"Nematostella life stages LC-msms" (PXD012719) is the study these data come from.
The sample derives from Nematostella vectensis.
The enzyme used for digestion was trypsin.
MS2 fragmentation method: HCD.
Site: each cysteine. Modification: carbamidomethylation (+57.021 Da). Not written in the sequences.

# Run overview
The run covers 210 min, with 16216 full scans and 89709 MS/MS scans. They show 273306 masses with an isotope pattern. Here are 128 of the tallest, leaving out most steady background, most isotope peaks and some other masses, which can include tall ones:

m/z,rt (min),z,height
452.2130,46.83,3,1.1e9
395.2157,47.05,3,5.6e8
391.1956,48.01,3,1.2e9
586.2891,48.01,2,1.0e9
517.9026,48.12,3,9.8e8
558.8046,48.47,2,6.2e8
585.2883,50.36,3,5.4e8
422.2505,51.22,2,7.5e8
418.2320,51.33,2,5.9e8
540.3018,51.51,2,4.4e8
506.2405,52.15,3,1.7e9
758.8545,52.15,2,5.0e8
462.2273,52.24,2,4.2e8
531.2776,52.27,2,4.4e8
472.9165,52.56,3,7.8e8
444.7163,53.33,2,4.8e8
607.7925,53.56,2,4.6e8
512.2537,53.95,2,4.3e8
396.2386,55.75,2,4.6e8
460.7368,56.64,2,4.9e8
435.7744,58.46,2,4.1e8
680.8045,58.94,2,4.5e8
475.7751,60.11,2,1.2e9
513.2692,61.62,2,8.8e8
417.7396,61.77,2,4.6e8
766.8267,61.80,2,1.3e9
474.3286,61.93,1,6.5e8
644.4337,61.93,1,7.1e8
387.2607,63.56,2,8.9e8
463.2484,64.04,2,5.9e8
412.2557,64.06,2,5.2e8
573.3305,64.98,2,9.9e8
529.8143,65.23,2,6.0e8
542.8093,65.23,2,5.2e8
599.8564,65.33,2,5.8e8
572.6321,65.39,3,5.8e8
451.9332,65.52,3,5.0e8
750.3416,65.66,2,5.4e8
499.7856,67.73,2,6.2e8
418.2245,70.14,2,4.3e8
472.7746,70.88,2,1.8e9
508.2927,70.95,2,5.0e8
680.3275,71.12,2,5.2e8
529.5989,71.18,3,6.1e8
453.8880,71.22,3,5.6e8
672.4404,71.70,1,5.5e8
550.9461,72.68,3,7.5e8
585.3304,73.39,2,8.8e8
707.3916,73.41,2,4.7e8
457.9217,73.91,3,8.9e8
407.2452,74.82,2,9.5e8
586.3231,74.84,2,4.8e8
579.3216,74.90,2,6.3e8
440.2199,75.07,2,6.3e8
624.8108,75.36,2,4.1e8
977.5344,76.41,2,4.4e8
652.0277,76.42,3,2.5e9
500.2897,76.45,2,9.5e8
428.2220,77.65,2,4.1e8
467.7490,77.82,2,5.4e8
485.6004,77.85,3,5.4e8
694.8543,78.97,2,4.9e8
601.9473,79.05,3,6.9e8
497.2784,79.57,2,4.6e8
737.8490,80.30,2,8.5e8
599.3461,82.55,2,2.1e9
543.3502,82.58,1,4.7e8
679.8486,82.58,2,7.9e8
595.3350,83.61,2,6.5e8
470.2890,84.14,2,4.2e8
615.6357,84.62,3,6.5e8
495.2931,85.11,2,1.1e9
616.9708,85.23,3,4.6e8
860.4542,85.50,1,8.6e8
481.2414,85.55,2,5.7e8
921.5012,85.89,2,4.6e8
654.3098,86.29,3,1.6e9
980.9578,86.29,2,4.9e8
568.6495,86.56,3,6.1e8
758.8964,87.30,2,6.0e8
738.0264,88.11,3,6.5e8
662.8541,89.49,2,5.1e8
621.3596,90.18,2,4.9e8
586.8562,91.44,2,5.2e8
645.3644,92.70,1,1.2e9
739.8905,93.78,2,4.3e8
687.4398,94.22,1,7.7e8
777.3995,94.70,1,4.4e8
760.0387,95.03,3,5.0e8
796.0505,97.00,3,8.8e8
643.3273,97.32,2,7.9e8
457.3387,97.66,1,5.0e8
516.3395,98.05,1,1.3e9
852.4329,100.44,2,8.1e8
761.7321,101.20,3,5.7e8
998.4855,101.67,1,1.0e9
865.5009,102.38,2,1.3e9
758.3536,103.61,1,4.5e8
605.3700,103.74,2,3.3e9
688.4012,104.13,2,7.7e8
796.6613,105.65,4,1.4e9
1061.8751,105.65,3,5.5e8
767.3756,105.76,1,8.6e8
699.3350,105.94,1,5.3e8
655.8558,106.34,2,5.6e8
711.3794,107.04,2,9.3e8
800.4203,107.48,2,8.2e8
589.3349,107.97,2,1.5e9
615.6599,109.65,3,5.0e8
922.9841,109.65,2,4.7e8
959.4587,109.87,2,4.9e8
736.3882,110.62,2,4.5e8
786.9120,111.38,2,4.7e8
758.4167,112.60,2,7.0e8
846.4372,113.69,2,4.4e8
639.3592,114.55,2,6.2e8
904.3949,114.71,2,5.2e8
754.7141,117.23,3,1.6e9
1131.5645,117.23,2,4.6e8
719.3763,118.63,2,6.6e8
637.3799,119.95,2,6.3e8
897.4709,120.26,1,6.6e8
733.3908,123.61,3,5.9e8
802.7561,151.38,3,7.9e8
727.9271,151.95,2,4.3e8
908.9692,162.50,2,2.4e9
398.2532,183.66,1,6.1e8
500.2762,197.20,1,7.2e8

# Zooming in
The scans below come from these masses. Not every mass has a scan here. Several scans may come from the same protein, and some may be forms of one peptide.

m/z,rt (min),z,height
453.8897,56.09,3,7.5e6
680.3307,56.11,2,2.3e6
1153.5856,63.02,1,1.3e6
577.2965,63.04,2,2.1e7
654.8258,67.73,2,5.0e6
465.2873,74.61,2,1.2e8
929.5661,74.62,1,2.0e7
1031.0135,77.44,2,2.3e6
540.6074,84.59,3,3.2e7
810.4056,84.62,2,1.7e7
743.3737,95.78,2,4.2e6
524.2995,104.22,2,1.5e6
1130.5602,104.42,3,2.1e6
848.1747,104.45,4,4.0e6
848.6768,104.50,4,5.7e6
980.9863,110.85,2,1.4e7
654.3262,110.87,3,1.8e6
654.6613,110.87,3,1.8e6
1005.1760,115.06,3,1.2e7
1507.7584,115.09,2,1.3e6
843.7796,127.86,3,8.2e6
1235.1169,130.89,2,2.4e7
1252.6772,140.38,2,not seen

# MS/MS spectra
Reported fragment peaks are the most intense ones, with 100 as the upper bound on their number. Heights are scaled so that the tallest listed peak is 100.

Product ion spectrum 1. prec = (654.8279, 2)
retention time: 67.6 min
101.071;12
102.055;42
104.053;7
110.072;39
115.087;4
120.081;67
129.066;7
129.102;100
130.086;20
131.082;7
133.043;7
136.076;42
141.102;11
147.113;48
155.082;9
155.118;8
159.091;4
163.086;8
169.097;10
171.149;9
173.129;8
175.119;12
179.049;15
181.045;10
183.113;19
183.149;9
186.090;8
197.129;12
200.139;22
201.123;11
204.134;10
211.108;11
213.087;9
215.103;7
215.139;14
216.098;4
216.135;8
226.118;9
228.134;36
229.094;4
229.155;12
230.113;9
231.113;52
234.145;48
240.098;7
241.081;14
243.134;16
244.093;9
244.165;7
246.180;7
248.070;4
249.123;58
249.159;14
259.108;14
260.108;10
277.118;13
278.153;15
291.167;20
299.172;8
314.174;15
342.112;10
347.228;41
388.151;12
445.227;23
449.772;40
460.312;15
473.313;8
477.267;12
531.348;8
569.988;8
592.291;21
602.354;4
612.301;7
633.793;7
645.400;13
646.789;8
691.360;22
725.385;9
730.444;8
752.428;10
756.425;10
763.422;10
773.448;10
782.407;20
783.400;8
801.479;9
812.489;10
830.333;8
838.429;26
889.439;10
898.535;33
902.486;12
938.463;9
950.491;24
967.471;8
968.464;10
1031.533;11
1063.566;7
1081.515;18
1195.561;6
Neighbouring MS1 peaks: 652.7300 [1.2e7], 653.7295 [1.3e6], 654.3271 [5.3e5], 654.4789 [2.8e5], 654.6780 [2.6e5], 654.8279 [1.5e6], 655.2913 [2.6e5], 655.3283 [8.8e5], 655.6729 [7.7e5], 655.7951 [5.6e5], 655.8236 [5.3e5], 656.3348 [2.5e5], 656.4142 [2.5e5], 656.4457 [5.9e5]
Proposed sequence: INNEFVDSVSGK (99%)
From: Aldehyde dehydrogenase domain-containing protein (NEMVEDRAFT_v1g245626, A7SJA5)
Fragment annotation: imm(E) at 102.06, imm(F) at 120.08, y1-H2O at 129.10, y1-NH3 at 130.09, y1 at 147.11, a2 at 200.14, y2 at 204.13, b2-NH3 at 211.11, b2 at 228.13, y3 at 291.17, y5 at 477.27, y6 at 592.29, y7 at 691.36, y8 at 838.43, y9 at 967.47, y10 at 1081.52, y11 at 1195.56
Further peaks fit a co-eluting peptide: EFEEQNAILSK, 2+, precursor 654.33. Ions: y2 at 234.15, b2 at 277.12, y3 at 347.23, y4 at 460.31, y5 at 531.35, y7 at 773.45, y9 at 1031.53

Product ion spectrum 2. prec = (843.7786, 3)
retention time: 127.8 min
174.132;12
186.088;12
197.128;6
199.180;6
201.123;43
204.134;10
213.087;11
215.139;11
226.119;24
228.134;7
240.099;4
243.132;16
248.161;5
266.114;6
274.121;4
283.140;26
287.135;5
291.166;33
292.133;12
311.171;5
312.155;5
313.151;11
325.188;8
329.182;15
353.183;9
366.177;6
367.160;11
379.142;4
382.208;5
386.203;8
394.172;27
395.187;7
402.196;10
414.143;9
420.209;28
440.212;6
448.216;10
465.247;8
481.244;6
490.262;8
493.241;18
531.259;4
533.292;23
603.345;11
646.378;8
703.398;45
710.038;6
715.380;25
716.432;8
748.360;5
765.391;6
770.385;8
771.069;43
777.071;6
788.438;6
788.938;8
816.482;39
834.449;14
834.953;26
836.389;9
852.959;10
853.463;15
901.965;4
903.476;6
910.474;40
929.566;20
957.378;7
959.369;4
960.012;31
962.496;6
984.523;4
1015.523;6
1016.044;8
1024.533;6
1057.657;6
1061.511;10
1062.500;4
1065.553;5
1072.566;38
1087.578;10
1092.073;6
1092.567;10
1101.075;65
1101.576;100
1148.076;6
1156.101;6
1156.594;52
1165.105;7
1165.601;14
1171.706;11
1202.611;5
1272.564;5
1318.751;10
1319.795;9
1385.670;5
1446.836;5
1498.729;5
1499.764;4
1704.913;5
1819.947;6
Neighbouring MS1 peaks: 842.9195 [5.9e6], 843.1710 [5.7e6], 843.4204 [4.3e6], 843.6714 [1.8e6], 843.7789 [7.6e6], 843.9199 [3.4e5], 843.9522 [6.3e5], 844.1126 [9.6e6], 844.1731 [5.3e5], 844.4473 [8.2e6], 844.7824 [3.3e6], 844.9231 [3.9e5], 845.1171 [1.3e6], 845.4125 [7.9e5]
Proposed sequence: TVQGPQVDEEQFNKILGLIESGK (99%)
From: Aldehyde dehydrogenase domain-containing protein (NEMVEDRAFT_v1g245626, A7SJA5)
Fragment annotation: internal QG at 186.09, b2 at 201.12, y2 at 204.13, internal IE-CO at 215.14, internal PQ at 226.12, internal VQ at 228.13, internal IE at 243.13, internal QGP at 283.14, y3 at 291.17, b3-H2O at 311.17, b3-NH3 at 312.16, internal PQV at 325.19, b3 at 329.18, internal VQGP at 382.21, b4 at 386.20, y4-H2O at 402.20, y4 at 420.21, internal PQVD at 440.21, b5-H2O at 465.25, y5 at 533.29, y6 at 646.38, y7 at 703.40, y21³⁺ at 777.07, y14²⁺ at 788.44, y14²⁺ M+1 at 788.94, y8 at 816.48, y15²⁺ at 852.96, y15²⁺ M+1 at 853.46, y16-NH3²⁺ at 901.97, y16²⁺ at 910.47, y9 at 929.57, y17²⁺ at 960.01, y18-NH3²⁺ at 1015.52, y10 at 1057.66, y19²⁺ at 1072.57, y20-H2O²⁺ at 1092.07, y20-NH3²⁺ at 1092.57, y20²⁺ at 1101.08, y20²⁺ M+1 at 1101.58, y21-H2O²⁺ at 1156.10, y21-NH3²⁺ at 1156.59, y21²⁺ at 1165.11, y21²⁺ M+1 at 1165.60, y11 at 1171.71, y13 at 1446.84, y15 at 1704.91, y16 at 1819.95
Further peaks fit a co-eluting peptide: KAFDDYGCPDVTALFPPGDIGGASSLIINQTK, 4+, precursor 842.67. Ions: y2 at 248.16, y4 at 490.26, y5 at 603.35, y6 at 716.43, b8 at 957.38

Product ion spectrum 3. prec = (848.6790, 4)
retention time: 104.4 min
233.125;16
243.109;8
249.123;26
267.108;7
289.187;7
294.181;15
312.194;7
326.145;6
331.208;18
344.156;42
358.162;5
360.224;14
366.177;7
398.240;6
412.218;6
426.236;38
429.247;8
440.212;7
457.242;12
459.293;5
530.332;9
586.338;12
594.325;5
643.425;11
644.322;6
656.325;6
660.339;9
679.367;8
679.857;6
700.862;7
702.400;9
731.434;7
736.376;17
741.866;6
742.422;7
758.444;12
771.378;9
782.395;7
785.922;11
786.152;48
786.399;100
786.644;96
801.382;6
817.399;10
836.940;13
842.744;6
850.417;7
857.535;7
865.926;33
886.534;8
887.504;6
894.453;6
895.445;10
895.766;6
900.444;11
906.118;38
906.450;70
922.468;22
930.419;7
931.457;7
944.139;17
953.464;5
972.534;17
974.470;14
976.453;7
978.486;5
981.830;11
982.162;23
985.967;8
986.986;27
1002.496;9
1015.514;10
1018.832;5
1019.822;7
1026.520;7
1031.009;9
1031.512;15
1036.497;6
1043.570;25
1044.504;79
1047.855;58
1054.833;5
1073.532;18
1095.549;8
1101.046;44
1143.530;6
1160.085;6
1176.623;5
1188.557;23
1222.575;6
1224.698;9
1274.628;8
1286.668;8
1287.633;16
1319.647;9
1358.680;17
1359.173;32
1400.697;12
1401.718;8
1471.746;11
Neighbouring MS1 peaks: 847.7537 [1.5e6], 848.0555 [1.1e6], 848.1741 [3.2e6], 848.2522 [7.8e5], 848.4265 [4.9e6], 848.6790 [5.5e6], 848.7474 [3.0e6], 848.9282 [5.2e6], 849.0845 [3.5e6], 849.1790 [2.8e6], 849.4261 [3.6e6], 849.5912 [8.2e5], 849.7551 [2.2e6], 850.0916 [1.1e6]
Proposed sequence: TFPTLNPATEEKICDVSEADKADVDIAVAAAK isolated at M+2 (90%); or TFPTLN(+0.98)PATEEKICDVSEADKADVDIAVAAAK isolated at M+1 (5%)
The extra dalton could be deamidation or an isotope peak.
From: Aldehyde dehydrogenase domain-containing protein (NEMVEDRAFT_v1g245626, A7SJA5)
Fragment annotation (top candidate): b2 at 249.12, y3 at 289.19, internal PTL-H2O at 294.18, internal PTL at 312.19, y4 at 360.22, internal PTLN at 426.24, y5 at 459.29, y6 at 530.33, y12²⁺ at 586.34, internal PTLNPA at 594.33, y7 at 643.43, b12-H2O²⁺ at 656.33, y14²⁺ at 679.37, y8 at 758.44, y17²⁺ at 836.94, b15-H2O²⁺ at 850.42, y18²⁺ at 894.45, b16-NH3²⁺ at 900.44, y26³⁺ at 906.12, y26³⁺ M+1 at 906.45, y27³⁺ at 944.14, y10 at 972.53, y19²⁺ at 974.47, y28³⁺ at 981.83, y28³⁺ M+1 at 982.16, y29³⁺ at 1015.51, y20²⁺ at 1031.01, y20²⁺ M+1 at 1031.51, y11 at 1043.57, y30³⁺ at 1047.86, y24²⁺ at 1274.63, y26²⁺ at 1358.68, y26²⁺ M+1 at 1359.17

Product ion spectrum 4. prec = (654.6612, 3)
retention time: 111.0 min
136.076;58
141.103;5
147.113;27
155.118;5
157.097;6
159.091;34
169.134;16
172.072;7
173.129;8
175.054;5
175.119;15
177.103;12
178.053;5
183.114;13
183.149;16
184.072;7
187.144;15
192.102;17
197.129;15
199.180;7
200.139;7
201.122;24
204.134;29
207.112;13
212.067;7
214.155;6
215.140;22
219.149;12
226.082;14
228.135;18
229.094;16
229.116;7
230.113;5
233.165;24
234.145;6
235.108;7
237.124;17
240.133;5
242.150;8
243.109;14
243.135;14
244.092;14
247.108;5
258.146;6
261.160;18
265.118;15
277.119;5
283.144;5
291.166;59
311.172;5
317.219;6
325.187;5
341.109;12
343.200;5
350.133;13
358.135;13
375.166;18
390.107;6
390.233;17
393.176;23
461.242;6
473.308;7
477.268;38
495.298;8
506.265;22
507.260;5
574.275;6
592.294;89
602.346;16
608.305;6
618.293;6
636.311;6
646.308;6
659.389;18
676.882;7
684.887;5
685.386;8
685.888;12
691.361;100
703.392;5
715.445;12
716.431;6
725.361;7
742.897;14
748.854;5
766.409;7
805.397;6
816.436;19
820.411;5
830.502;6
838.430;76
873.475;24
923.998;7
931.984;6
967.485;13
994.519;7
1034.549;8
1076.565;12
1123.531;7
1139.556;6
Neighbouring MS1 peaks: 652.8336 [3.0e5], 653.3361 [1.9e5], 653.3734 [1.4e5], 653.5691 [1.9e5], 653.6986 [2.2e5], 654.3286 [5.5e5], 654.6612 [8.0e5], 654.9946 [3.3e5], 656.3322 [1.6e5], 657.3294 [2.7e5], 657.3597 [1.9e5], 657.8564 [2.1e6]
Proposed sequence: YTQLFINNEFVDSVSGK isolated at M+1 (99%)
From: Aldehyde dehydrogenase domain-containing protein (NEMVEDRAFT_v1g245626, A7SJA5)
Fragment annotation: imm(Y) at 136.08, y1 at 147.11, internal IN-CO at 200.14, y2 at 204.13, internal QL-CO at 214.16, internal NE-H2O at 226.08, internal IN at 228.14, internal NN at 229.09, internal TQ at 230.11, internal LF-CO at 233.17, a2 at 237.12, internal QL at 242.15, internal NE at 244.09, b2-H2O at 247.11, internal LF at 261.16, b2 at 265.12, internal EF at 277.12, y3 at 291.17, internal TQL-H2O at 325.19, internal TQL at 343.20, internal NNE at 358.14, b3-H2O at 375.17, y4 at 390.23, b3 at 393.18, y5 at 477.27, b4 at 506.27, y6 at 592.29, y12-NH3²⁺ at 646.31, y7 at 691.36, b6 at 766.41, y8 at 838.43

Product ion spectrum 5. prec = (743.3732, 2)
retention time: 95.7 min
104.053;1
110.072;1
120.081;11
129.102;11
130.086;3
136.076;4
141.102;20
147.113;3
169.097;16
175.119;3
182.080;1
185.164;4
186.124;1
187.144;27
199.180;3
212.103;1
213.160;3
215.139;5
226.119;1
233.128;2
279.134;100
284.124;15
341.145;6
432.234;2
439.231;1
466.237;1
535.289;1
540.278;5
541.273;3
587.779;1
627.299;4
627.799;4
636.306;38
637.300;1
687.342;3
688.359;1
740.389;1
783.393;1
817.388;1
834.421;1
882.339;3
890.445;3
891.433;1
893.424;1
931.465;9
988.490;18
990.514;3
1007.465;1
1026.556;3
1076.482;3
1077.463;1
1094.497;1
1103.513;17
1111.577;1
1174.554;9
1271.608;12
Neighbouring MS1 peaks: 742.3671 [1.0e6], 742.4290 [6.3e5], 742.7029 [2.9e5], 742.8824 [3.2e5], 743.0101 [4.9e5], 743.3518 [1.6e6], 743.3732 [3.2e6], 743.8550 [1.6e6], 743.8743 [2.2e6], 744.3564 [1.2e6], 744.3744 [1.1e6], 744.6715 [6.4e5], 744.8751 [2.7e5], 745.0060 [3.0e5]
Proposed sequence: TIPADGPFFTYTR (99%)
From: Aldehyde dehydrogenase domain-containing protein (NEMVEDRAFT_v1g245626, A7SJA5)
Fragment annotation: imm(F) at 120.08, imm(Y) at 136.08, internal PA-CO at 141.10, internal PA at 169.10, y1 at 175.12, a2 at 187.14, b2 at 215.14, internal PAD at 284.12, internal PADG at 341.15, y3 at 439.23, y7²⁺ at 466.24, y4 at 540.28, y10²⁺ at 587.78, y11-H2O²⁺ at 627.30, y11-NH3²⁺ at 627.80, y11²⁺ at 636.31, y5 at 687.34, y6-NH3 at 817.39, y6 at 834.42, y7 at 931.47, y8 at 988.49, y9 at 1103.51, y10 at 1174.55, y11 at 1271.61

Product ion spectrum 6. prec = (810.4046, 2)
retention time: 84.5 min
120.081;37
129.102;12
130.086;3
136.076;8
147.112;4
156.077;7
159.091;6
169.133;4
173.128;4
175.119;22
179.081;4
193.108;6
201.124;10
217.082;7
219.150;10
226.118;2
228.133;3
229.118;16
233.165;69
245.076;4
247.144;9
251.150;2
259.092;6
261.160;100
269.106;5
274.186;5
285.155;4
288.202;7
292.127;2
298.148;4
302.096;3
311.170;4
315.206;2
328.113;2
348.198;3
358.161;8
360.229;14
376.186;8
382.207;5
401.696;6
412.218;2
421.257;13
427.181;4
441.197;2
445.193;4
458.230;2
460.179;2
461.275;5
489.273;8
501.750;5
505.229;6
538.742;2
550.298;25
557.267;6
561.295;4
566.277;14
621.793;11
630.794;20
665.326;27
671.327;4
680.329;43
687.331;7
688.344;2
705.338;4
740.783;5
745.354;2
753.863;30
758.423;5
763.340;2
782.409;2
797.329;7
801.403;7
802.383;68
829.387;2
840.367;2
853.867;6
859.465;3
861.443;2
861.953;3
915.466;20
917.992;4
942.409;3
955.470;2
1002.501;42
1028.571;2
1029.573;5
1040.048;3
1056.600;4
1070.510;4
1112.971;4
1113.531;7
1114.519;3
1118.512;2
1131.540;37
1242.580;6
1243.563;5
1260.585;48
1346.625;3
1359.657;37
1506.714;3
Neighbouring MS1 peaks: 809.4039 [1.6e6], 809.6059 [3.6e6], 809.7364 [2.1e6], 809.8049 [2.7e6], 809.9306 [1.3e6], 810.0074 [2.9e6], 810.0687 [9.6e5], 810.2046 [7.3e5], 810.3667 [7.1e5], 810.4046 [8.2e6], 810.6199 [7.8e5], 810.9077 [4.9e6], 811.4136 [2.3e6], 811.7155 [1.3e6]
Proposed sequence: IFVEESIHDEFVR (99%)
From: Aldehyde dehydrogenase domain-containing protein (NEMVEDRAFT_v1g245626, A7SJA5)
Fragment annotation: imm(F) at 120.08, internal SI-CO at 173.13, y1 at 175.12, internal SI at 201.12, internal ES at 217.08, internal FV-CO at 219.15, internal VE at 229.12, a2 at 233.17, internal DE at 245.08, internal FV at 247.14, internal IH at 251.15, internal EE at 259.09, b2 at 261.16, y2 at 274.19, internal VEE at 358.16, b3 at 360.23, internal FVE at 376.19, y6²⁺ at 401.70, y3 at 421.26, internal VEES at 445.19, y7²⁺ at 458.23, a4 at 461.28, b4 at 489.27, y8²⁺ at 501.75, internal FVEE at 505.23, y4 at 550.30, y9-H2O²⁺ at 557.27, y9²⁺ at 566.28, y10-H2O²⁺ at 621.79, y10²⁺ at 630.79, y5 at 665.33, y11-H2O²⁺ at 671.33, y11²⁺ at 680.33, b6-H2O at 687.33, b6 at 705.34, y12-NH3²⁺ at 745.35, y12²⁺ at 753.86, prec-H2O²⁺ at 801.40, y6 at 802.38, y7 at 915.47, y8 at 1002.50, b9 at 1070.51, y9-H2O at 1113.53, y9-NH3 at 1114.52, y9 at 1131.54, y10-H2O at 1242.58, y10-NH3 at 1243.56, y10 at 1260.59, b11 at 1346.63, y11 at 1359.66, y12 at 1506.71

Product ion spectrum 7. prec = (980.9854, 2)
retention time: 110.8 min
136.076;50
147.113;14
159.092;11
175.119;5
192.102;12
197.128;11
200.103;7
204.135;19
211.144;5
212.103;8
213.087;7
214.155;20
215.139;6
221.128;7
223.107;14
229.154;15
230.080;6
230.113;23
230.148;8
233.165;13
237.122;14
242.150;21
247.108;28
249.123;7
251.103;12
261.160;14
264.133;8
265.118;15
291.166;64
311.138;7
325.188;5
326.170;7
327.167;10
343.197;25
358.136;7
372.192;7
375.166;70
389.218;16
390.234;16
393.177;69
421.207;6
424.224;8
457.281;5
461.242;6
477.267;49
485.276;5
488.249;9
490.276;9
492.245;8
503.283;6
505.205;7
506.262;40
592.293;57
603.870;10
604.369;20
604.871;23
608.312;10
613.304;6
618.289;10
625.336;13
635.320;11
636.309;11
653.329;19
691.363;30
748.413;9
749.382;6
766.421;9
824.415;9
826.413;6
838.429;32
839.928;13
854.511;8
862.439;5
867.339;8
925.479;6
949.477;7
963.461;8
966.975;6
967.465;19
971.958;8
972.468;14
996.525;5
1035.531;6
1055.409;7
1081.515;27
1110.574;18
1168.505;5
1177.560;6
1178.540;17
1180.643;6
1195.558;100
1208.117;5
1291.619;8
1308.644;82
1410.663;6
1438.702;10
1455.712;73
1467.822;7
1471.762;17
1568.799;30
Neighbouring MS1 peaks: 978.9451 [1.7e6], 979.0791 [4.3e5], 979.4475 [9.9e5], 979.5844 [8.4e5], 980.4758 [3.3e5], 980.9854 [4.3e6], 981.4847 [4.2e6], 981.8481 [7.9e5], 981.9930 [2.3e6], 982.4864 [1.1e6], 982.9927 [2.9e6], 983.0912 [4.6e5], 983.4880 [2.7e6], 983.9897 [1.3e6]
Against scan 1, this peptide measures about 652.32 Da heavier. The peaks in common include scan 1's y3, y5, y6, y7, y8, y9, y10 and y11.
Proposed sequence: YTQLFINNEFVDSVSGK (99%)
From: Aldehyde dehydrogenase domain-containing protein (NEMVEDRAFT_v1g245626, A7SJA5)
Fragment annotation: imm(Y) at 136.08, y1 at 147.11, y2 at 204.14, internal TQ-H2O at 212.10, internal QL-CO at 214.16, internal TQ at 230.11, internal LF-CO at 233.17, a2 at 237.12, internal QL at 242.15, b2-H2O at 247.11, internal LF at 261.16, b2 at 265.12, y3 at 291.17, internal TQL-H2O at 325.19, internal TQL at 343.20, internal NNE at 358.14, b3-H2O at 375.17, internal QLF at 389.22, y4 at 390.23, b3 at 393.18, y5 at 477.27, b4-H2O at 488.25, internal NNEF at 505.21, b4 at 506.26, y6 at 592.29, a5 at 625.34, b5-H2O at 635.32, b5-NH3 at 636.31, b5 at 653.33, y7 at 691.36, b6-NH3 at 749.38, y8 at 838.43, y15-H2O²⁺ at 839.93, b7-H2O at 862.44, y9 at 967.47, prec-NH3²⁺ at 972.47, y10 at 1081.52, y11-NH3 at 1178.54, y11 at 1195.56, y12-NH3 at 1291.62, y12 at 1308.64, y13 at 1455.71, y14 at 1568.80

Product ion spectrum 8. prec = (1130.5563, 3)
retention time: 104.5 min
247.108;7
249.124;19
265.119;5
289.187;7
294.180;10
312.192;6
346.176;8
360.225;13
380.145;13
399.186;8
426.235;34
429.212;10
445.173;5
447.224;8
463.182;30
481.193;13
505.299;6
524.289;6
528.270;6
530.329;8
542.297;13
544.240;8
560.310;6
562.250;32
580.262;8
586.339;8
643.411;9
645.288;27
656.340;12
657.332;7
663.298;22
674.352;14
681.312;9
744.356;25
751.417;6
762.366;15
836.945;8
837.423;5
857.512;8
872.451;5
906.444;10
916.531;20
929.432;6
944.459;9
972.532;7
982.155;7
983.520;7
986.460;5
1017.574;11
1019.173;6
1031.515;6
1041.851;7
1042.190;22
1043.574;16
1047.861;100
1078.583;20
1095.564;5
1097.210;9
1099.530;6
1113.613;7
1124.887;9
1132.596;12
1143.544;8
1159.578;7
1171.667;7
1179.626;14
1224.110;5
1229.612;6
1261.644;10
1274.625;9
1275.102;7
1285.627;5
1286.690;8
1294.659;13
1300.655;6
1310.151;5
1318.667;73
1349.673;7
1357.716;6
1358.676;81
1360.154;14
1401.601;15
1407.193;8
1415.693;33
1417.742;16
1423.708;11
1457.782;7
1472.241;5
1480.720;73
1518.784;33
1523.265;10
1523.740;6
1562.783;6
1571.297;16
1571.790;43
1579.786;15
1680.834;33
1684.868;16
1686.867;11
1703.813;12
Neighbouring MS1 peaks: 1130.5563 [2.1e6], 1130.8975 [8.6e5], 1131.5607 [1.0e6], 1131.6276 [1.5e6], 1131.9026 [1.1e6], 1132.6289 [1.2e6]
Proposed sequence: TFPTLNPATEEKICDVSEADKADVDIAVAAAK (90%)
From: Aldehyde dehydrogenase domain-containing protein (NEMVEDRAFT_v1g245626, A7SJA5)
Fragment annotation: b2 at 249.12, y3 at 289.19, internal PTL-H2O at 294.18, internal PTL at 312.19, b3 at 346.18, y4 at 360.23, internal PATE at 399.19, internal PTLN at 426.24, b4-H2O at 429.21, b4 at 447.22, y6 at 530.33, b5-H2O at 542.30, b5 at 560.31, y12²⁺ at 586.34, y7 at 643.41, b6-H2O at 656.34, b6-NH3 at 657.33, b6 at 674.35, y17²⁺ at 836.95, y9 at 857.51, y10 at 972.53, y11 at 1043.57, y30³⁺ at 1047.86, prec-NH3³⁺ at 1124.89, y22²⁺ at 1159.58, y12 at 1171.67, y23²⁺ at 1224.11, y24²⁺ at 1274.63, y13 at 1286.69, y25²⁺ at 1310.15, y26-H2O²⁺ at 1349.67, y14 at 1357.72, y26²⁺ at 1358.68, y27-NH3²⁺ at 1407.19, y27²⁺ at 1415.69, y28²⁺ at 1472.24, y30-NH3²⁺ at 1562.78, y30²⁺ at 1571.30, y30²⁺ M+1 at 1571.79

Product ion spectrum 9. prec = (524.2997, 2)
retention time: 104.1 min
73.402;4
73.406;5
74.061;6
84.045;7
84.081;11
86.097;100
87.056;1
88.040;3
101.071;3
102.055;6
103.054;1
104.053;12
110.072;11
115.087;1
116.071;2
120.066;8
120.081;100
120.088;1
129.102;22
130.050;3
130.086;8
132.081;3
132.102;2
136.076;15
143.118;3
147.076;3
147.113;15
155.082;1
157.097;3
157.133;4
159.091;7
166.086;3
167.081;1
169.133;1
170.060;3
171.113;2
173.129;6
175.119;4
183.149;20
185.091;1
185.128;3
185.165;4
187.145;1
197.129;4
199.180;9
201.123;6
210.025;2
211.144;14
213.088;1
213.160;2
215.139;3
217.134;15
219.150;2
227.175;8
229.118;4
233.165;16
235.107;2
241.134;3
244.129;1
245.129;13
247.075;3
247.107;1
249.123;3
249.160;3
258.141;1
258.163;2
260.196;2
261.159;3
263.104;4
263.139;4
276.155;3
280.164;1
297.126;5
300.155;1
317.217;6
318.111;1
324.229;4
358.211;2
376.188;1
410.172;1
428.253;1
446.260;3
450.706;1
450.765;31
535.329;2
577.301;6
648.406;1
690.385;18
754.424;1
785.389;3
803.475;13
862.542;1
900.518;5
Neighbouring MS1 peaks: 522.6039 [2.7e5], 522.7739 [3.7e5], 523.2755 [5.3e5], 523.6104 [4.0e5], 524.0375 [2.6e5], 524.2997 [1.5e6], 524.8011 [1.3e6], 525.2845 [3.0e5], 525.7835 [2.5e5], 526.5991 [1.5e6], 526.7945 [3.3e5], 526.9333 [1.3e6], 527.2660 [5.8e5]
Proposed sequence: FPLLMEGLK (99%)
From: Aldehyde dehydrogenase domain-containing protein (NEMVEDRAFT_v1g245626, A7SJA5)
Fragment annotation: imm(E-H2O) at 84.05, imm(K-NH3) at 84.08, imm(L/I) at 86.10, imm(E) at 102.06, imm(M) at 104.05, imm(F) at 120.08, y1-H2O at 129.10, y1-NH3 at 130.09, internal GL-CO at 143.12, y1 at 147.11, internal GL at 171.11, internal PL-CO at 183.15, internal LL-CO at 199.18, internal PL at 211.14, a2 at 217.13, internal LL at 227.18, b2 at 245.13, y2 at 260.20, internal EGL at 300.16, y3 at 317.22, internal MEG at 318.11, internal PLL at 324.23, b3 at 358.21, y4-H2O at 428.25, y4 at 446.26, y8²⁺ at 450.77, y5 at 577.30, y6 at 690.39, y7 at 803.48, y8 at 900.52

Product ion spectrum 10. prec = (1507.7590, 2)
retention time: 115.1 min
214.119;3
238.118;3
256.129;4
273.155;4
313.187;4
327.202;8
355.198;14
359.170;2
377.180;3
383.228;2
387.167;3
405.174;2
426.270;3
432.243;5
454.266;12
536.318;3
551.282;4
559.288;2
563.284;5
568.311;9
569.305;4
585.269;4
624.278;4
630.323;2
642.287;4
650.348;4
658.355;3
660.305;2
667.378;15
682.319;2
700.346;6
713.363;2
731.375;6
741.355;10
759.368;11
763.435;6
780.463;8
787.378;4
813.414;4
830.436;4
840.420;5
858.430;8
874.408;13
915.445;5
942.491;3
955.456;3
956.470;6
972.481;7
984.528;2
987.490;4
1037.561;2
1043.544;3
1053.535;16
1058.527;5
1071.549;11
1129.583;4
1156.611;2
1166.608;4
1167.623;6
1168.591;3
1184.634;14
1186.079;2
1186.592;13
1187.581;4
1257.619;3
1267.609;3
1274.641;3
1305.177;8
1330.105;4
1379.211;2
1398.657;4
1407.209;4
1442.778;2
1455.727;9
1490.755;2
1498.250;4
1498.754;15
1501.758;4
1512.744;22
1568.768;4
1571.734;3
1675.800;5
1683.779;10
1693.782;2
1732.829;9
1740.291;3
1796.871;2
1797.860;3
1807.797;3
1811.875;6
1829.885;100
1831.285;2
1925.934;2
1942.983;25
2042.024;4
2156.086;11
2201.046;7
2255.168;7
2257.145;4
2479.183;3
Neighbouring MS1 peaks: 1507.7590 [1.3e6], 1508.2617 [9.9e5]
Proposed sequence: EAGFPTGVVNVLPGYGPTAGAAISSHMGIDK isolated at M+1 (99%)
From: Aldehyde dehydrogenase domain-containing protein (NEMVEDRAFT_v1g245626, A7SJA5)
Fragment annotation: internal VN at 214.12, internal PTG-H2O at 238.12, internal PTG at 256.13, internal VVN at 313.19, internal NVL at 327.20, internal PTGV at 355.20, a4 at 377.18, b4-H2O at 387.17, b4 at 405.17, internal VNVL at 426.27, y4 at 432.24, internal PTGVV at 454.27, y5 at 563.28, internal PTGVVN at 568.31, b6-H2O at 585.27, b7-H2O at 642.29, b7 at 660.31, y6 at 700.35, a8 at 731.38, b8-H2O at 741.36, b8 at 759.37, y7 at 787.38, a9 at 830.44, b9-H2O at 840.42, b9 at 858.43, y8 at 874.41, y19²⁺ at 915.45, b10-NH3 at 955.46, b10 at 972.48, y9 at 987.49, b11-H2O at 1053.54, y10 at 1058.53, b11 at 1071.55, y11 at 1129.58, b12-H2O at 1166.61, b12-NH3 at 1167.62, y12-H2O at 1168.59, b12 at 1184.63, y12 at 1186.59, y13 at 1257.62, y27²⁺ at 1305.18, y29²⁺ at 1407.21, y15 at 1455.73, prec-H2O²⁺ at 1498.25, prec-NH3²⁺ at 1498.75, b15 at 1501.76, y16 at 1512.74, y17 at 1675.80, y18 at 1732.83, y19-H2O at 1811.88, y19 at 1829.89, y20-NH3 at 1925.93, y20 at 1942.98, y21 at 2042.02, y22 at 2156.09, y23 at 2255.17

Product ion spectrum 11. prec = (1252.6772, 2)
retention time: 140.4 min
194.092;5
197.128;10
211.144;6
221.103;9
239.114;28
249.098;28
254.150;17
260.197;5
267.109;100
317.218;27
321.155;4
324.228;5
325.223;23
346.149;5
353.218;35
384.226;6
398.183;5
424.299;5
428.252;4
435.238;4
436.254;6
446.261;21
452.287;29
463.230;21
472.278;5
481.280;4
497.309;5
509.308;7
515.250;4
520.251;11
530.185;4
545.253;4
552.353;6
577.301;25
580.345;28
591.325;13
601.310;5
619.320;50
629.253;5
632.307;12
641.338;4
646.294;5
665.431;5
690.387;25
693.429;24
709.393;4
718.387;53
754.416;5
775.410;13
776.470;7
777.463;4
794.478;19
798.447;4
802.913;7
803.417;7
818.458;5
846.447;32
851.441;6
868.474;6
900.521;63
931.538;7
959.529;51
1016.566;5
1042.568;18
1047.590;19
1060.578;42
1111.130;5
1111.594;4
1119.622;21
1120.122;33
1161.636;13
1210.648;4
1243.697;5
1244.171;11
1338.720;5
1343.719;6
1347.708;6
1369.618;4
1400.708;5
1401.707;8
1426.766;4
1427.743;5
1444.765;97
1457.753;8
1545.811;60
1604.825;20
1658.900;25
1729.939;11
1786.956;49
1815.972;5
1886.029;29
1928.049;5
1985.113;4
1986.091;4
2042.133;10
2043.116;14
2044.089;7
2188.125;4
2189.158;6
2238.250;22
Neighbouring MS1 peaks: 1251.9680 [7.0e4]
Relative to scan 9, the neutral mass is about 1456.75 Da heavier. The peaks in common include that scan's y2, y3, y4, y5, y6 and y8.
Proposed sequence: HEPVGVVGAITPWNFPLLMEGLK (99%)
From: Aldehyde dehydrogenase domain-containing protein (NEMVEDRAFT_v1g245626, A7SJA5)
Fragment annotation: internal PV at 197.13, internal PL at 211.14, a2 at 239.11, b2-H2O at 249.10, internal PVG at 254.15, y2 at 260.20, b2 at 267.11, y3 at 317.22, internal PLL at 324.23, b3-H2O at 346.15, internal PVGV at 353.22, internal PWN at 398.18, y4-H2O at 428.25, a4 at 435.24, y4 at 446.26, internal PVGVV at 452.29, b4 at 463.23, internal PVGVVG at 509.31, b5 at 520.25, internal PWNF at 545.25, y5 at 577.30, a6 at 591.33, b6-H2O at 601.31, b6 at 619.32, y6 at 690.39, b7 at 718.39, b8 at 775.41, b15²⁺ at 802.91, b15²⁺ M+1 at 803.42, b9 at 846.45, b16²⁺ at 851.44, y8 at 900.52, a10 at 931.54, b10 at 959.53, b11-H2O at 1042.57, y9 at 1047.59, b11 at 1060.58, y21²⁺ at 1119.62, y21²⁺ M+1 at 1120.12, y10 at 1161.64, b13 at 1343.72, y11 at 1347.71, y12-H2O at 1426.77, y12-NH3 at 1427.74, y12 at 1444.77, b14 at 1457.75, y13 at 1545.81, b15 at 1604.83, y14 at 1658.90, y15 at 1729.94, y16 at 1786.96, y17 at 1886.03, b18 at 1928.05, b20 at 2188.13, y21 at 2238.25

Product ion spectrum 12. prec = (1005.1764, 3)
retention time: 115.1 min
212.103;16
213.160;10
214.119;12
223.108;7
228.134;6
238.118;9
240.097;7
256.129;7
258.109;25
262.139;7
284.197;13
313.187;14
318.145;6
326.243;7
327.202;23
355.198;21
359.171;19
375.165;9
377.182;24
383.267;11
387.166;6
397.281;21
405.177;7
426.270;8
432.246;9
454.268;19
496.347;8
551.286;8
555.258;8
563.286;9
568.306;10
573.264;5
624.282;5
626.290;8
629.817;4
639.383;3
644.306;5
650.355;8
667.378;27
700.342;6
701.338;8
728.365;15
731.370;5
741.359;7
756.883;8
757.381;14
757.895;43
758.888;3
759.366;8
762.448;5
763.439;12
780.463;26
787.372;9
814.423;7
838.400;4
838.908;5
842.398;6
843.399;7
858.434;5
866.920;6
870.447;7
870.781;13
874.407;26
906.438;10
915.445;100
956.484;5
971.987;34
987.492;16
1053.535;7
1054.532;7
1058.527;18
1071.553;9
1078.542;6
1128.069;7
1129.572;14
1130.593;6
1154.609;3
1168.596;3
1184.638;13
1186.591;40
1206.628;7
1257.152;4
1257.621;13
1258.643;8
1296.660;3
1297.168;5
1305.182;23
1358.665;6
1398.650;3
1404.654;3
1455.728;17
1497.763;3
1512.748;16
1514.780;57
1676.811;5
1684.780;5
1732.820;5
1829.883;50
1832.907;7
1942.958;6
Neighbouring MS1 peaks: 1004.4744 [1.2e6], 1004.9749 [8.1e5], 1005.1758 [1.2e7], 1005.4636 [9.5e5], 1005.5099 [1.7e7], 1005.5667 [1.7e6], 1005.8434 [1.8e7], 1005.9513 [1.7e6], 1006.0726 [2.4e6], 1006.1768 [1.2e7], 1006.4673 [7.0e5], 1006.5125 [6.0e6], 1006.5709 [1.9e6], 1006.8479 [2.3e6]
Proposed sequence: EAGFPTGVVNVLPGYGPTAGAAISSHMGIDK (99%)
From: Aldehyde dehydrogenase domain-containing protein (NEMVEDRAFT_v1g245626, A7SJA5)
Fragment annotation: internal VL at 213.16, internal VN at 214.12, internal PTG-H2O at 238.12, b3-H2O at 240.10, internal PTG at 256.13, b3 at 258.11, y2 at 262.14, internal VVN at 313.19, internal PGY at 318.15, internal NVL at 327.20, internal PTGV at 355.20, internal PGYG at 375.17, a4 at 377.18, b4-H2O at 387.17, b4 at 405.18, internal VNVL at 426.27, y4 at 432.25, internal PTGVV at 454.27, y5 at 563.29, internal PTGVVN at 568.31, internal PGYGPT at 573.26, y6 at 700.34, y15²⁺ at 728.37, a8 at 731.37, b8-H2O at 741.36, y16²⁺ at 756.88, y16²⁺ M+1 at 757.38, b8 at 759.37, y7 at 787.37, y17²⁺ at 838.40, y17²⁺ M+1 at 838.91, b9 at 858.43, y18²⁺ at 866.92, y8 at 874.41, y19-H2O²⁺ at 906.44, y19²⁺ at 915.45, y20²⁺ at 971.99, y9 at 987.49, b11-H2O at 1053.54, b11-NH3 at 1054.53, y10 at 1058.53, b11 at 1071.55, y22²⁺ at 1078.54, y23²⁺ at 1128.07, y11 at 1129.57, b12 at 1184.64, y12 at 1186.59, y13 at 1257.62, y27-NH3²⁺ at 1296.66, y27-NH3²⁺ M+1 at 1297.17, y27²⁺ at 1305.18, y14 at 1358.67, y15 at 1455.73, y16 at 1512.75, y18 at 1732.82, y19 at 1829.88, y20 at 1942.96

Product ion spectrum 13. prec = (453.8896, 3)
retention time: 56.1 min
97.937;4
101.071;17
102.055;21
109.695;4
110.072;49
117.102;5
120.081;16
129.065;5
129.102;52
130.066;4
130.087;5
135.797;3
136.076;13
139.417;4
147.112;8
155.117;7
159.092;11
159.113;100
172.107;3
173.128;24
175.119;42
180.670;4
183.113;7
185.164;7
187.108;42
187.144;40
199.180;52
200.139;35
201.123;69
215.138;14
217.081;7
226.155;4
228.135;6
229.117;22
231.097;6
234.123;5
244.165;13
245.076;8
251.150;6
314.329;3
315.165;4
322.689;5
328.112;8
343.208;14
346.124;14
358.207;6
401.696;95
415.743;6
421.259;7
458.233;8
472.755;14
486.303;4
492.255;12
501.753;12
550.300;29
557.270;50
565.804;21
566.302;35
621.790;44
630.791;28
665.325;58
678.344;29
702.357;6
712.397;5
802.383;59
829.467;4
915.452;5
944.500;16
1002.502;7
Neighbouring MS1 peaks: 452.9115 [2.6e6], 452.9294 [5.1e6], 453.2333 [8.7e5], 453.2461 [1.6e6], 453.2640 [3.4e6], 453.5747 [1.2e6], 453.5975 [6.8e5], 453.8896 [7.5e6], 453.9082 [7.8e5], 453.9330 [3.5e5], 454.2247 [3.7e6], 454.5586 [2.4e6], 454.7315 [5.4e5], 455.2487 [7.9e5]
Compared with scan 6, the neutral mass is about 260.15 Da lighter. Shared peaks include scan 6's y5, y6, y6²⁺, y7, y7²⁺, y8, y8²⁺ and y10²⁺.
Proposed sequence: VEESIHDEFVR (99%)
From: Aldehyde dehydrogenase domain-containing protein (NEMVEDRAFT_v1g245626, A7SJA5)
Fragment annotation: imm(E) at 102.06, imm(H) at 110.07, imm(F) at 120.08, y1 at 175.12, a2 at 201.12, internal ES at 217.08, b2 at 229.12, internal DE at 245.08, internal IH at 251.15, internal EES-H2O at 328.11, internal EES at 346.12, y6²⁺ at 401.70, y3 at 421.26, y7²⁺ at 458.23, y8²⁺ at 501.75, y4 at 550.30, y9-H2O²⁺ at 557.27, y10-H2O²⁺ at 621.79, y10²⁺ at 630.79, y5 at 665.33, y6 at 802.38, y7 at 915.45, y8 at 1002.50

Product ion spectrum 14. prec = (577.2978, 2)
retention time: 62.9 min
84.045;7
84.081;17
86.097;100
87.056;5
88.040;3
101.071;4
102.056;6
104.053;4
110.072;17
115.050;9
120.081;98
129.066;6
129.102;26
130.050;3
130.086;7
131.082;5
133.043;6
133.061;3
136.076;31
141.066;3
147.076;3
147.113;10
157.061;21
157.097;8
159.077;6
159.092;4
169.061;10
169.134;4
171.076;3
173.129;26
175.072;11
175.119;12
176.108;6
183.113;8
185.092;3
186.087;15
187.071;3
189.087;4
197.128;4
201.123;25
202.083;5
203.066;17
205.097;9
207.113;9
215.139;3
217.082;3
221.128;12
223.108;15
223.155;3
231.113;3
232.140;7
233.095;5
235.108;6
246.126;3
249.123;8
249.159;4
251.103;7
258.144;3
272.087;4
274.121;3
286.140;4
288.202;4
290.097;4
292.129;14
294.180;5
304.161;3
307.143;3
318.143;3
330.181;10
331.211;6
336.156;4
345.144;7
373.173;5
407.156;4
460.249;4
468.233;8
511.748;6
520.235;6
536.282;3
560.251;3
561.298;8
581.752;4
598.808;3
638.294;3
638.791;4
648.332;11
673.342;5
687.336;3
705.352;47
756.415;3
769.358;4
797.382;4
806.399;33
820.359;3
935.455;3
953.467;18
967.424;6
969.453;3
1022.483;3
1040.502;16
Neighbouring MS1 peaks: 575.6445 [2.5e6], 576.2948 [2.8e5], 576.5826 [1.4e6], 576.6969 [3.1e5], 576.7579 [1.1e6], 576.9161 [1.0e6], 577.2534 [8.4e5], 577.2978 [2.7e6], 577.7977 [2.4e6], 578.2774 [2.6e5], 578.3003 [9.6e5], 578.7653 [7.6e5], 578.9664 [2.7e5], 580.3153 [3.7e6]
Proposed sequence: ISFTGSTEVGR (99%)
From: Aldehyde dehydrogenase domain-containing protein (NEMVEDRAFT_v1g245626, A7SJA5)
Fragment annotation: imm(E-H2O) at 84.05, imm(L/I) at 86.10, imm(E) at 102.06, imm(F) at 120.08, internal VG-CO at 129.10, internal TG-CO at 131.08, internal TG-H2O at 141.07, internal VG at 157.10, internal TG at 159.08, internal ST-H2O at 171.08, a2 at 173.13, y1 at 175.12, b2-H2O at 183.11, internal ST at 189.09, b2 at 201.12, internal SF-CO at 207.11, internal FT-CO at 221.13, internal FT-H2O at 231.11, y2 at 232.14, internal SF at 235.11, internal FT at 249.12, internal EVG at 286.14, internal SFT-H2O at 318.14, b3-H2O at 330.18, y3 at 331.21, internal SFT at 336.16, y4 at 460.25, y9-H2O²⁺ at 468.23, y10-H2O²⁺ at 511.75, y5 at 561.30, y6 at 648.33, y7-H2O at 687.34, y7 at 705.35, y8 at 806.40, y9-H2O at 935.46, y9 at 953.47, y10-H2O at 1022.48, y10 at 1040.50

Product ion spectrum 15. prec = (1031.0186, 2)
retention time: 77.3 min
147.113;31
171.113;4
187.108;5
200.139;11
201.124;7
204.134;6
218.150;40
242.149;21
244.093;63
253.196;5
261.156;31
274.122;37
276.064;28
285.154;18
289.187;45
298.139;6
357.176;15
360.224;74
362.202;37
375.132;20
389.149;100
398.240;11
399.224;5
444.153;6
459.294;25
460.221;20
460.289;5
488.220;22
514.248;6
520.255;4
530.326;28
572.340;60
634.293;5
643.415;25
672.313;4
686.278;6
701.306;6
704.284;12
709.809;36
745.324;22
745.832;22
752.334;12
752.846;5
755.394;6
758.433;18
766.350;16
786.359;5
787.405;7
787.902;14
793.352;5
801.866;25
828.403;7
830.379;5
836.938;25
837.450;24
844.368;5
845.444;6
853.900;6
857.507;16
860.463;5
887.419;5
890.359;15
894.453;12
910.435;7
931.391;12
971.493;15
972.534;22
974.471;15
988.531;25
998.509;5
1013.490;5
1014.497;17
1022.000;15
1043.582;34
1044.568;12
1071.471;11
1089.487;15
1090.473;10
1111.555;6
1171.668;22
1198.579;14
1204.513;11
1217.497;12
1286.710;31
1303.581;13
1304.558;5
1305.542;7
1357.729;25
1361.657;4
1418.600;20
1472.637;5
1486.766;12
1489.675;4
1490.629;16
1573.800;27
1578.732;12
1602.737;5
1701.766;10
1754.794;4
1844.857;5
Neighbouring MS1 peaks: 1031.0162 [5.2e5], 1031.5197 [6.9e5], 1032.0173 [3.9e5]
Against scan 8, this peptide measures about 1328.62 Da lighter. The peaks in common include that scan's y6, y7, y9, y10, y11, y12, y14 and y17²⁺.
Proposed sequence: ICDVSEADKADVDIAVAAAK (90%)
From: Aldehyde dehydrogenase domain-containing protein (NEMVEDRAFT_v1g245626, A7SJA5)
Fragment annotation: y1 at 147.11, internal AV at 171.11, internal VS at 187.11, y2-H2O at 200.14, y2-NH3 at 201.12, y2 at 218.15, internal AVA at 242.15, b2 at 274.12, internal CD at 276.06, y3 at 289.19, y4 at 360.22, internal CDV at 375.13, b3 at 389.15, internal VDIA at 399.22, y5 at 459.29, a4 at 460.22, b4 at 488.22, y6 at 530.33, y7 at 643.42, b6-H2O at 686.28, b6 at 704.28, b13²⁺ at 709.81, y8 at 758.43, b14²⁺ at 766.35, y16²⁺ at 787.41, b15-NH3²⁺ at 793.35, b15²⁺ at 801.87, y17²⁺ at 836.94, y9 at 857.51, b8 at 890.36, y18²⁺ at 894.45, y10 at 972.53, y19²⁺ at 974.47, prec-H2O²⁺ at 1022.00, y11 at 1043.58, b10-H2O at 1071.47, b10 at 1089.49, y12 at 1171.67, b11 at 1204.51, b12 at 1303.58, y14 at 1357.73, b13 at 1418.60, y15 at 1486.77, y16 at 1573.80, b15 at 1602.74
Further peaks fit a co-eluting peptide: DQIQSEYSHESWPITGGK, 2+, precursor 1031.47. Ions: y2 at 204.13, b2 at 244.09, y3 at 261.16, b3 at 357.18, y4 at 362.20, y6 at 572.34, b6 at 701.31, y10 at 1111.56, y11 at 1198.58

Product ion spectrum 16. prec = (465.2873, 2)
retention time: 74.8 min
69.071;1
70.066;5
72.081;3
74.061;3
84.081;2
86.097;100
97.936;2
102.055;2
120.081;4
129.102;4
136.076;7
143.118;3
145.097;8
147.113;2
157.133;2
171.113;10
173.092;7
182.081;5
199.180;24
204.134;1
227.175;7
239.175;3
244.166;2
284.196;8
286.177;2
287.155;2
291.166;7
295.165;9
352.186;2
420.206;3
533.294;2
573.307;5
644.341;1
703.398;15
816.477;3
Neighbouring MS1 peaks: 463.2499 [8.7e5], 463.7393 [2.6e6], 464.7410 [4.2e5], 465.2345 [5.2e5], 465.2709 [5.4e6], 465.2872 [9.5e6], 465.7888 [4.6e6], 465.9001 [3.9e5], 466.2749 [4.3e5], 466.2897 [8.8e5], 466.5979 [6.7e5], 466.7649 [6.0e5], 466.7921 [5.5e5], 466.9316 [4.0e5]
Relative to scan 2, this peptide measures about 1599.75 Da lighter. Recurring here: scan 2's y2, y3, y4, y5, y7 and y8.
Proposed sequence: ILGLIESGK (99%)
From: Aldehyde dehydrogenase domain-containing protein (NEMVEDRAFT_v1g245626, A7SJA5)
Fragment annotation: imm(K-NH3) at 84.08, imm(L/I) at 86.10, imm(E) at 102.06, y1-H2O at 129.10, internal LG-CO at 143.12, y1 at 147.11, internal LG at 171.11, a2 at 199.18, y2 at 204.13, b2 at 227.18, b3 at 284.20, y3 at 291.17, y4 at 420.21, y5 at 533.29, y7 at 703.40, y8 at 816.48

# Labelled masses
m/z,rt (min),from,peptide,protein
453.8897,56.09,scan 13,VEESIHDEFVR,Aldehyde dehydrogenase domain-containing protein (A7SJA5)
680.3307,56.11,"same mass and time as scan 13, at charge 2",VEESIHDEFVR,Aldehyde dehydrogenase domain-containing protein (A7SJA5)
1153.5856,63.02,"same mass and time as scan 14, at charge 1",ISFTGSTEVGR,Aldehyde dehydrogenase domain-containing protein (A7SJA5)
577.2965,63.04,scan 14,ISFTGSTEVGR,Aldehyde dehydrogenase domain-containing protein (A7SJA5)
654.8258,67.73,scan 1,INNEFVDSVSGK,Aldehyde dehydrogenase domain-containing protein (A7SJA5)
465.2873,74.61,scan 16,ILGLIESGK,Aldehyde dehydrogenase domain-containing protein (A7SJA5)
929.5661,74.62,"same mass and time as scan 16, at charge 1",ILGLIESGK,Aldehyde dehydrogenase domain-containing protein (A7SJA5)
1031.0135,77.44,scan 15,ICDVSEADKADVDIAVAAAK,Aldehyde dehydrogenase domain-containing protein (A7SJA5)
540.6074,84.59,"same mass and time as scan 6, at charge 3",IFVEESIHDEFVR,Aldehyde dehydrogenase domain-containing protein (A7SJA5)
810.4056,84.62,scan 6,IFVEESIHDEFVR,Aldehyde dehydrogenase domain-containing protein (A7SJA5)
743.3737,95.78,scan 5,TIPADGPFFTYTR,Aldehyde dehydrogenase domain-containing protein (A7SJA5)
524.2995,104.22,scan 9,FPLLMEGLK,Aldehyde dehydrogenase domain-containing protein (A7SJA5)
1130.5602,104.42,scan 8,TFPTLNPATEEKICDVSEADKADVDIAVAAAK,Aldehyde dehydrogenase domain-containing protein (A7SJA5)
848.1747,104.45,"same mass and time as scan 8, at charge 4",TFPTLNPATEEKICDVSEADKADVDIAVAAAK,Aldehyde dehydrogenase domain-containing protein (A7SJA5)
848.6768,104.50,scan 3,TFPTLNPATEEKICDVSEADKADVDIAVAAAK isolated at M+2,Aldehyde dehydrogenase domain-containing protein (A7SJA5)
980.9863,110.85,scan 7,YTQLFINNEFVDSVSGK,Aldehyde dehydrogenase domain-containing protein (A7SJA5)
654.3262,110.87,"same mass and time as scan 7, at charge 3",YTQLFINNEFVDSVSGK,Aldehyde dehydrogenase domain-containing protein (A7SJA5)
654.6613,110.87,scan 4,YTQLFINNEFVDSVSGK isolated at M+1,Aldehyde dehydrogenase domain-containing protein (A7SJA5)
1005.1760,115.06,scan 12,EAGFPTGVVNVLPGYGPTAGAAISSHMGIDK,Aldehyde dehydrogenase domain-containing protein (A7SJA5)
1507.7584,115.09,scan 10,EAGFPTGVVNVLPGYGPTAGAAISSHMGIDK isolated at M+1,Aldehyde dehydrogenase domain-containing protein (A7SJA5)
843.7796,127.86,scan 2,TVQGPQVDEEQFNKILGLIESGK,Aldehyde dehydrogenase domain-containing protein (A7SJA5)
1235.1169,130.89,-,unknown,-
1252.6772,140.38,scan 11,HEPVGVVGAITPWNFPLLMEGLK,Aldehyde dehydrogenase domain-containing protein (A7SJA5)

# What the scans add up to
- Scans 1, 2, 3, 4, 5, 6, 7, 8, 9, 10, 11, 12, 13, 14, 15 and 16: 13 peptides of Aldehyde dehydrogenase domain-containing protein (NEMVEDRAFT_v1g245626, A7SJA5). These scans cover residues 8-56, 131-166, 198-239, 296-308 and 327-349 of its 460 residues.